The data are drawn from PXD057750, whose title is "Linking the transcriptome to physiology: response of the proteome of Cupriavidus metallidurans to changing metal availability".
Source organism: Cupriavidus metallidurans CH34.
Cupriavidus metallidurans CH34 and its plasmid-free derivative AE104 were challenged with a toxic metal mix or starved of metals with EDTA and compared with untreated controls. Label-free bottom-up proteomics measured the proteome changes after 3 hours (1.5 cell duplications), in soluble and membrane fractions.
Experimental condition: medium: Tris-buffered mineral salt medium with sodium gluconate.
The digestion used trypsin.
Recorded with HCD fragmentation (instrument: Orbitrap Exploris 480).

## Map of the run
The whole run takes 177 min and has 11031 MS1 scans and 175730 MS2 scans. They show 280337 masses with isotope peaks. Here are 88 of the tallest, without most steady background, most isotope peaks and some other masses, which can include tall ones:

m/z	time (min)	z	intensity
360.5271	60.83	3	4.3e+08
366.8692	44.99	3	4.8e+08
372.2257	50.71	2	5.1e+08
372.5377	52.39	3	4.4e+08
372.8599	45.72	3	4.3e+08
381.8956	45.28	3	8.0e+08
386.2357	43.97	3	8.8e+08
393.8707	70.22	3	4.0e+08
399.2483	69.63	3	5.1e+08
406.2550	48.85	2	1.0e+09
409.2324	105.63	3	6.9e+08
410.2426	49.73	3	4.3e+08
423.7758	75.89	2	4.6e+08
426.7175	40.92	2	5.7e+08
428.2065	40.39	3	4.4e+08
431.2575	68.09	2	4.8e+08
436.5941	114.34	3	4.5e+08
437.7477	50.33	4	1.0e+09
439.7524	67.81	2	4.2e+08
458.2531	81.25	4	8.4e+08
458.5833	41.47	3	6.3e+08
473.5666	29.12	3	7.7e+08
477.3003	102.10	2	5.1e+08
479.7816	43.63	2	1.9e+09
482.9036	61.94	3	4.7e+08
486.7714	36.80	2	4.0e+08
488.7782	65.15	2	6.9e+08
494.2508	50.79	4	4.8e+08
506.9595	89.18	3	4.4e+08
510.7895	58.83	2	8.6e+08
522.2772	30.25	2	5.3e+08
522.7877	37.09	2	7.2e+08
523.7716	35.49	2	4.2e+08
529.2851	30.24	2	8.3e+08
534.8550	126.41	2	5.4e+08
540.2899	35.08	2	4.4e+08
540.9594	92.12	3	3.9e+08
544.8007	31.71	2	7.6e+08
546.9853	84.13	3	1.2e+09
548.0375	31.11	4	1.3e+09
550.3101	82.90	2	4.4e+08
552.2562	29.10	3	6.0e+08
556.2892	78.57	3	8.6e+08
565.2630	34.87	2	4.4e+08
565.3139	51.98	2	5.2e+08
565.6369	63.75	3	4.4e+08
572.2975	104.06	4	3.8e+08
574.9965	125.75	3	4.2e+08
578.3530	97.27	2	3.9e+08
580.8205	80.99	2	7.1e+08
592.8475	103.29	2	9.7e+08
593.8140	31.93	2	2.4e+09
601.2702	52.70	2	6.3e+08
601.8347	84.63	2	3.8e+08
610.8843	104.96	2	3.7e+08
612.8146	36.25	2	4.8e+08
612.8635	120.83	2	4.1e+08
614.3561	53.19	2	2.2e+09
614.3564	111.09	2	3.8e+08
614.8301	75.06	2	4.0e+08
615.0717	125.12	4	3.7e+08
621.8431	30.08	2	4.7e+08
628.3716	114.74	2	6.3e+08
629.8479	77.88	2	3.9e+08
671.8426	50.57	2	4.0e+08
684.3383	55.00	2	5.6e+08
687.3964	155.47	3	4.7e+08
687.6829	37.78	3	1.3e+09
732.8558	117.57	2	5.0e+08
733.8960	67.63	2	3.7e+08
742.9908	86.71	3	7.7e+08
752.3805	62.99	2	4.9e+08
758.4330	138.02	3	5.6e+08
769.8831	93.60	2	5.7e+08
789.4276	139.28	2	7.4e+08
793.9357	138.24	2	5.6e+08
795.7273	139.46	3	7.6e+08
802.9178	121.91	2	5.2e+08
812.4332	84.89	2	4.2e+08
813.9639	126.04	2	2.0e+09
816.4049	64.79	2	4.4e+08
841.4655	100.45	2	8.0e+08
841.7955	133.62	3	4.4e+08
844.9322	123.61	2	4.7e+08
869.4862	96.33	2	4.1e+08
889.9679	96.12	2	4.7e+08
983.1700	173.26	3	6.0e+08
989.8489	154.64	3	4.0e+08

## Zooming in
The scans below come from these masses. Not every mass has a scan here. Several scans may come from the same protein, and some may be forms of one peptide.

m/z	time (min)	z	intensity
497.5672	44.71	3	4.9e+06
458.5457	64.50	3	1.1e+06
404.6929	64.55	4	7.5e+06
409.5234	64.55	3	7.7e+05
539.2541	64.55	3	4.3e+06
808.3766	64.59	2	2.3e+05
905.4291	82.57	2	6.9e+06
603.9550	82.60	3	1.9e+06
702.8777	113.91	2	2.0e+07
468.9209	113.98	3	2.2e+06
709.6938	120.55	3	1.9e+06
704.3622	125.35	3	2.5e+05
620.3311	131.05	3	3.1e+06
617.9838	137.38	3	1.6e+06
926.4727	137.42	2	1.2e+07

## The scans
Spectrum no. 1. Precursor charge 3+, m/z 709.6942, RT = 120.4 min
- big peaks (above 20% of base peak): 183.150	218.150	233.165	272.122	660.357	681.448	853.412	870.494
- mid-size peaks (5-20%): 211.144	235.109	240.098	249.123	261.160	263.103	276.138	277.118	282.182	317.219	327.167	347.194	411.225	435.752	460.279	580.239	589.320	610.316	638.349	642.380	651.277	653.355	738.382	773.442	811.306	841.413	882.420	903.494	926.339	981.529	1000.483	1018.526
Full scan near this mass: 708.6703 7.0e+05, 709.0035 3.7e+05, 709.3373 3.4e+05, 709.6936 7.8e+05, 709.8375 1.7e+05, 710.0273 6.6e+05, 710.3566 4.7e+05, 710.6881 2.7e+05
Fragment ions: PI-CO internal at 183.150 | PI internal at 211.144 | y2 at 218.150 | FL-CO internal at 233.165 | DF-CO internal at 235.109 | TF internal at 249.123 | FL internal at 261.160 | DF internal at 263.103 | b2 at 276.138 | FE internal at 277.118 | PIA internal at 282.182 | y3 at 347.194 | PIAE internal at 411.225 | y8(2+) at 435.752 | y4 at 460.279 | y5 at 589.320 | PIAELE internal at 653.355 | y6 at 660.357 | b6 at 738.382 | y7 at 773.442 | b7 at 853.412 | y8 at 870.494 | y9-NH3 at 981.529 | b8 at 1000.483
Candidate: M(ox)KTTFLDFEQPIAELEAK
Posterior probability: 99%
Protein: Acetyl-coenzyme A carboxylase carboxyl transferase subunit alpha (accA, Q1LPF3)

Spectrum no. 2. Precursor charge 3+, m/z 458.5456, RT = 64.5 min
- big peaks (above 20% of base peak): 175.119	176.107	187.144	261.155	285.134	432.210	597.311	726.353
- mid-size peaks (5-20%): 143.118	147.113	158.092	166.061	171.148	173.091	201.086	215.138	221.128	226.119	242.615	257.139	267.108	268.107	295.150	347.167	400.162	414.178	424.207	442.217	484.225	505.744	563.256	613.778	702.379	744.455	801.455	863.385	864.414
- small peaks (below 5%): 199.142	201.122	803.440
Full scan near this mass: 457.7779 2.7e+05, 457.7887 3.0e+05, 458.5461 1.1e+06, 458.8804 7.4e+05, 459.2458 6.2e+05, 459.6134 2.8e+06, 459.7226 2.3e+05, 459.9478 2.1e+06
Fragment ions: y1-NH3 at 158.092 | y1 at 175.119 | a2 at 221.128 | y4(2+) at 242.615 | FH-CO internal at 257.139 | HE internal at 267.108 | FH internal at 285.134 | y3 at 347.167 | DFH internal at 400.162 | FHE internal at 414.178 | y7(2+) at 432.210 | y4 at 484.225 | y8(2+) at 505.744 | y9(2+) at 563.256 | y5 at 597.311 | y10(2+) at 613.778 | y6 at 726.353
Candidate: FTDFHELHGDR
Posterior probability: 99%
Protein: Acetyl-coenzyme A carboxylase carboxyl transferase subunit alpha (accA, Q1LPF3)

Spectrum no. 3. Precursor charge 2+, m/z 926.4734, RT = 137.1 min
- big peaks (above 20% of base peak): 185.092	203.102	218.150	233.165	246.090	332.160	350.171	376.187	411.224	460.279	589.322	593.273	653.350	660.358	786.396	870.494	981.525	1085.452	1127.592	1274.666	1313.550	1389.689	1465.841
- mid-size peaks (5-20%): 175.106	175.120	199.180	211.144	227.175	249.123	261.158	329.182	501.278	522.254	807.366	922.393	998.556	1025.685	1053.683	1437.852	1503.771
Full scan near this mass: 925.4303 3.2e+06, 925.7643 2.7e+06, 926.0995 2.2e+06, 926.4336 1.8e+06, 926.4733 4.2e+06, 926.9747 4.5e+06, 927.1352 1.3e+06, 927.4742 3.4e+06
Relative to scan 1, this peptide measures about 275.13 Da lighter. Shared peaks include scan 1's y2, y4, y5, y6 and y8.
Fragment ions: a2 at 175.106 | b2-H2O at 185.092 | b2 at 203.102 | PI internal at 211.144 | y2 at 218.150 | FL-CO internal at 233.165 | TF internal at 249.123 | FL internal at 261.158 | y3-H2O at 329.182 | b3-H2O at 332.160 | b3 at 350.171 | FLD internal at 376.187 | PIAE internal at 411.224 | y4 at 460.279 | y5 at 589.322 | PIAELE internal at 653.350 | y6 at 660.358 | y8 at 870.494 | y9-NH3 at 981.525 | y9 at 998.556 | y10 at 1127.592 | y11 at 1274.666 | y12 at 1389.689
Candidate: TTFLDFEQPIAELEAK
Posterior probability: 99%
Protein: Acetyl-coenzyme A carboxylase carboxyl transferase subunit alpha (accA, Q1LPF3)

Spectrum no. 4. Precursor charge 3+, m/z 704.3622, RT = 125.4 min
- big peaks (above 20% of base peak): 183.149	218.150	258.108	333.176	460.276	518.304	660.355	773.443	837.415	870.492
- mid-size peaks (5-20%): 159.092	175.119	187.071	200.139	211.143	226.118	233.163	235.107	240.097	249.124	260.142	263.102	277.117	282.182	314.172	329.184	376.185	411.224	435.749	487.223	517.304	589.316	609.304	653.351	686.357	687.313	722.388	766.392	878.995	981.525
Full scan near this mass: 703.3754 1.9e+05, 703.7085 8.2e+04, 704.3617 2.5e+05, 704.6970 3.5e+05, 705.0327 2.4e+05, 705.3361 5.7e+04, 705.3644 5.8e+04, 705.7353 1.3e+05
Relative to scan 1, the neutral mass is about 16.00 Da lighter. The peaks in common include that scan's y2, y4, y5, y6, y7, y8 and y8(2+). Moved by the same mass: scan 1's b2 to 260.142, b6 to 722.388, b7 to 837.415.
Fragment ions: PI-CO internal at 183.149 | y2-H2O at 200.139 | PI internal at 211.143 | y2 at 218.150 | QP internal at 226.118 | DF-CO internal at 235.107 | EQ-H2O internal at 240.097 | TF internal at 249.124 | EQ internal at 258.108 | b2 at 260.142 | DF internal at 263.102 | FE internal at 277.117 | PIA internal at 282.182 | IAE internal at 314.172 | y3-H2O at 329.184 | FLD internal at 376.185 | PIAE internal at 411.224 | y8(2+) at 435.749 | y4 at 460.276 | y5 at 589.316 | b5 at 609.304 | PIAELE internal at 653.351 | y6 at 660.355 | b6 at 722.388 | y7 at 773.443 | b7 at 837.415 | y8 at 870.492 | y9-NH3 at 981.525
Candidate: MKTTFLDFEQPIAELEAK
Posterior probability: 99%
Protein: Acetyl-coenzyme A carboxylase carboxyl transferase subunit alpha (accA, Q1LPF3)

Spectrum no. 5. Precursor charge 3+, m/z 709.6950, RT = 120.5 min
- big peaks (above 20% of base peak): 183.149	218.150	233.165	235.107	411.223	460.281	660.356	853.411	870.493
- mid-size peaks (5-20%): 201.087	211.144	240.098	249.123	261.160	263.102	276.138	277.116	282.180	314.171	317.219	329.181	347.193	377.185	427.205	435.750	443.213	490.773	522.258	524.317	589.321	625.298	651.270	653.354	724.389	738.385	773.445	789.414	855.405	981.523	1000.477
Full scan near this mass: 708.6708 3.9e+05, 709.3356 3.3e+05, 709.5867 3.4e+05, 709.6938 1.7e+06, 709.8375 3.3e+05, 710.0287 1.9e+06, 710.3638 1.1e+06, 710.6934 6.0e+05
The same precursor as scan 1 and at about the same time. The peaks in common include scan 1's y2, y3, y4, y5, y6, y7, y8 and y8(2+).
Fragment ions: PI-CO internal at 183.149 | AE internal at 201.087 | PI internal at 211.144 | y2 at 218.150 | FL-CO internal at 233.165 | DF-CO internal at 235.107 | TF internal at 249.123 | FL internal at 261.160 | DF internal at 263.102 | b2 at 276.138 | FE internal at 277.116 | PIA internal at 282.180 | IAE internal at 314.171 | y3-H2O at 329.181 | y3 at 347.193 | b3 at 377.185 | PIAE internal at 411.223 | b7(2+) at 427.205 | y8(2+) at 435.750 | AELE internal at 443.213 | y4 at 460.281 | y9-H2O(2+) at 490.773 | y5 at 589.321 | b5 at 625.298 | PIAELE internal at 653.354 | y6 at 660.356 | b6 at 738.385 | y7 at 773.445 | b7-CH4SO at 789.414 | b7 at 853.411 | y8 at 870.493 | y9-NH3 at 981.523 | b8 at 1000.477
Candidate: M(ox)KTTFLDFEQPIAELEAK
Posterior probability: 99%
Protein: Acetyl-coenzyme A carboxylase carboxyl transferase subunit alpha (accA, Q1LPF3)

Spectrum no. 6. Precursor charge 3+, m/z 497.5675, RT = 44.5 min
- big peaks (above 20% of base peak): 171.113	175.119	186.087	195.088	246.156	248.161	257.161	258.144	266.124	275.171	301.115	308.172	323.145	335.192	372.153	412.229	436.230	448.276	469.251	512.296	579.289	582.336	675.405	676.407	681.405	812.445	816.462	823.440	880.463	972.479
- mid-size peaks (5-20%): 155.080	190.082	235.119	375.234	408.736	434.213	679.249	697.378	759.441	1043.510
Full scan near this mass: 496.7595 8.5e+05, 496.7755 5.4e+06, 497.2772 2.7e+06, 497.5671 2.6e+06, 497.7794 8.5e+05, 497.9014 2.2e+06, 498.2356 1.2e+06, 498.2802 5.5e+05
Fragment ions: y2-H2O at 257.161 | y2-NH3 at 258.144 | y2 at 275.171 | N(deam)GQ internal at 301.115 | IGH internal at 308.172 | GHQ internal at 323.145 | N(deam)GQA internal at 372.153 | y3 at 412.229 | IGHQ internal at 436.230 | y4 at 469.251 | y5 at 582.336 | b6 at 679.249 | y6 at 681.405 | y7 at 812.445 | y8 at 972.479 | y9 at 1043.510
Candidate: FN(deam)GQAC(cam)MVIGHQK
Posterior probability: 95%
Protein: Acetyl-coenzyme A carboxylase carboxyl transferase subunit alpha (accA, Q1LPF3)

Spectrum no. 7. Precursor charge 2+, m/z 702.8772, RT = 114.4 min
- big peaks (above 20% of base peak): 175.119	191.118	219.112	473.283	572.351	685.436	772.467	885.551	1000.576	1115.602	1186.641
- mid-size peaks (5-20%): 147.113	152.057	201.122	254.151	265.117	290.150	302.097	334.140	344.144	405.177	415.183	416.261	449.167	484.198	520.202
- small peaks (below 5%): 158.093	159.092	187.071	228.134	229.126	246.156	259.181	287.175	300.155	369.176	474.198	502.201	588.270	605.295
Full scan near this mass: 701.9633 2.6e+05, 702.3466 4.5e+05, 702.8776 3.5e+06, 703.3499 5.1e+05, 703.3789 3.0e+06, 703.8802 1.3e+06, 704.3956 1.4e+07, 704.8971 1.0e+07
Fragment ions: y1-NH3 at 158.093 | y1 at 175.119 | AD internal at 187.071 | a2 at 191.118 | LS internal at 201.122 | b2 at 219.112 | GGL internal at 228.134 | y2-NH3 at 229.126 | y2 at 246.156 | b3 at 290.150 | ADD internal at 302.097 | FAD internal at 334.140 | DDL internal at 344.144 | b4 at 405.177 | ADDL internal at 415.183 | y4 at 416.261 | FADD internal at 449.167 | y5 at 473.283 | b5 at 520.202 | y6 at 572.351 | y7 at 685.436 | y8 at 772.467 | y9 at 885.551 | y10 at 1000.576 | y11 at 1115.602 | y12 at 1186.641
Candidate: AFADDLSIVGGLAR
Posterior probability: 99%
Protein: Acetyl-coenzyme A carboxylase carboxyl transferase subunit alpha (accA, Q1LPF3)

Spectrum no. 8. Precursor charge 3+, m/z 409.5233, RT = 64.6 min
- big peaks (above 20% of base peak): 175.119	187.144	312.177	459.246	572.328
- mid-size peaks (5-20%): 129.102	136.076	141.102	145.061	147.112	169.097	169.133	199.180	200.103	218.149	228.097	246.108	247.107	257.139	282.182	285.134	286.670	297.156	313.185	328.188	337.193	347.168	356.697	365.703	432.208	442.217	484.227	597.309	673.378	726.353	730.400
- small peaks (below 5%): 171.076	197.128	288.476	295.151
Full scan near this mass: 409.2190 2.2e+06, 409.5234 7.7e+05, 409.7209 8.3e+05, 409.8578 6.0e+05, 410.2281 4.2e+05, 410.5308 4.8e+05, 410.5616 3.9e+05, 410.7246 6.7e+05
Against scan 2, this peptide measures about 147.07 Da lighter. Recurring here: that scan's y1, y3, y4, y5, y6 and y7(2+).
Fragment ions: y1 at 175.119 | y7(3+) at 288.476 | y3 at 347.168 | y7(2+) at 432.208 | y4 at 484.227 | y5 at 597.309 | y6 at 726.353
Candidate: TDFHELHGDR
Posterior probability: 99%
Protein: Acetyl-coenzyme A carboxylase carboxyl transferase subunit alpha (accA, Q1LPF3)

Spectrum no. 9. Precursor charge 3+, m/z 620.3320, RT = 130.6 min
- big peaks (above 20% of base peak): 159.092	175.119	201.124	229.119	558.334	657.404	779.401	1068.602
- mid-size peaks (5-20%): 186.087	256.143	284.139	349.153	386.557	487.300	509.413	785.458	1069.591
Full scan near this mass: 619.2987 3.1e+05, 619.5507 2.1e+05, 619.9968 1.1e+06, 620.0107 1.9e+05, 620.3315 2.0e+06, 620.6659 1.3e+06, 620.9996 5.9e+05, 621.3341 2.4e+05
Fragment ions: immonium W at 159.092 | y1 at 175.119 | AN internal at 186.087 | a2 at 201.124 | b2 at 229.119 | PW-CO internal at 256.143 | PW internal at 284.139 | YAN internal at 349.153 | y4 at 487.300 | y5 at 558.334 | y6 at 657.404 | y7 at 785.458 | y9 at 1068.602
Candidate: DIYANLTPWQVAQIAR
Posterior probability: 90%
Protein: Acetyl-coenzyme A carboxylase carboxyl transferase subunit alpha (accA, Q1LPF3)

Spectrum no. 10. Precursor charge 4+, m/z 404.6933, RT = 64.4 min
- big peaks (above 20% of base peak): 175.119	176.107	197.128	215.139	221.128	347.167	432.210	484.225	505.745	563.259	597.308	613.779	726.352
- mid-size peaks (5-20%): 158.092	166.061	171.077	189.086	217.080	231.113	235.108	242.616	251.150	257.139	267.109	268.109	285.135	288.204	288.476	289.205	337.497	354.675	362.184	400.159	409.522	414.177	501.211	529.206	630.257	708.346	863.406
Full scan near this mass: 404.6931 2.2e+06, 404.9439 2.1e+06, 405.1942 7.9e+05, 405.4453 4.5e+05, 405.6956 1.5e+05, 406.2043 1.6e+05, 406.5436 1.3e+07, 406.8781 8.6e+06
Compared with scan 2, the neutral mass is about 242.13 Da heavier. Shared peaks include that scan's y4, y4(2+), y5, y6, y7(2+), y8(2+), y9(2+) and y10(2+).
Fragment ions: y1-NH3 at 158.092 | y1 at 175.119 | TD-CO internal at 189.086 | a2 at 215.139 | TD internal at 217.080 | y4(2+) at 242.616 | LH internal at 251.150 | FH-CO internal at 257.139 | HE internal at 267.109 | FH internal at 285.135 | y7(3+) at 288.476 | y8(3+) at 337.497 | y3 at 347.167 | y6-H2O(2+) at 354.675 | DFH internal at 400.159 | y10(3+) at 409.522 | FHE internal at 414.177 | y7(2+) at 432.210 | y4 at 484.225 | TDFH internal at 501.211 | y8(2+) at 505.745 | DFHE internal at 529.206 | y9(2+) at 563.259 | y5 at 597.308 | y10(2+) at 613.779 | y6-H2O at 708.346 | y6 at 726.352 | y7 at 863.406
Candidate: EIFTDFHELHGDR
Posterior probability: 99%
Protein: Acetyl-coenzyme A carboxylase carboxyl transferase subunit alpha (accA, Q1LPF3)

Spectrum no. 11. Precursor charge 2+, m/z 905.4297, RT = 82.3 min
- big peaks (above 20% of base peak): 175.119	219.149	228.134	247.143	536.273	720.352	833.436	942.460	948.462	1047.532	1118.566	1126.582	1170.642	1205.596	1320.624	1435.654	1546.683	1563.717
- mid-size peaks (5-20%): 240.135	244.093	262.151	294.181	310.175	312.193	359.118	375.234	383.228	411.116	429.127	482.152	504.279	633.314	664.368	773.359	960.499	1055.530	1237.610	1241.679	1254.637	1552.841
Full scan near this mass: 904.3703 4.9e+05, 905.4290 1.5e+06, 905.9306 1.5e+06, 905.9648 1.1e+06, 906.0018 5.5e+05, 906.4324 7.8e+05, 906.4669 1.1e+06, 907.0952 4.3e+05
Fragment ions: y1 at 175.119 | a2 at 219.149 | VQ internal at 228.134 | QD internal at 244.093 | b2 at 247.143 | y2 at 262.151 | QDD internal at 359.118 | y3 at 375.234 | y4 at 504.279 | y5 at 633.314 | y6 at 720.352 | y14-H2O(2+) at 773.359 | y7 at 833.436 | y8 at 948.462 | y9 at 1047.532 | y10 at 1118.566 | y11 at 1205.596 | y12 at 1320.624 | y13 at 1435.654 | y14-NH3 at 1546.683 | y14 at 1563.717
Candidate: FVQDDSAVDISEEISR
Posterior probability: 99%
Protein: Acetyl-coenzyme A carboxylase carboxyl transferase subunit alpha (accA, Q1LPF3)

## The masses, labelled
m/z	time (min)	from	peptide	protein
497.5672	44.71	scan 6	FN(deam)GQAC(cam)MVIGHQK	accA
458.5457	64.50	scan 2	FTDFHELHGDR	accA
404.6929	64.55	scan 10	EIFTDFHELHGDR	accA
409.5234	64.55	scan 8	TDFHELHGDR	accA
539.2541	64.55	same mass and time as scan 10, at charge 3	EIFTDFHELHGDR	accA
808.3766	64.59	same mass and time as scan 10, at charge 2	EIFTDFHELHGDR	accA
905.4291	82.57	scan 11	FVQDDSAVDISEEISR	accA
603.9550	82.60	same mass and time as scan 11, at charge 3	FVQDDSAVDISEEISR	accA
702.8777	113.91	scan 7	AFADDLSIVGGLAR	accA
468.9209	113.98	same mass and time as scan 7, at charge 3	AFADDLSIVGGLAR	accA
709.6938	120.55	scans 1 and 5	M(ox)KTTFLDFEQPIAELEAK	accA
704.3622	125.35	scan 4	MKTTFLDFEQPIAELEAK	accA
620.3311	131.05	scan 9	DIYANLTPWQVAQIAR	accA
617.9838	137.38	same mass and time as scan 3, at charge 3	TTFLDFEQPIAELEAK	accA
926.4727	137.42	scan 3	TTFLDFEQPIAELEAK	accA

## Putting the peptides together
- Scans 1, 2, 3, 4, 5, 6, 7, 8, 9, 10 and 11: 9 peptides of Acetyl-coenzyme A carboxylase carboxyl transferase subunit alpha (accA, Q1LPF3). These scans cover residues 1-18, 24-39, 50-65 and 78-117 of its 323 residues.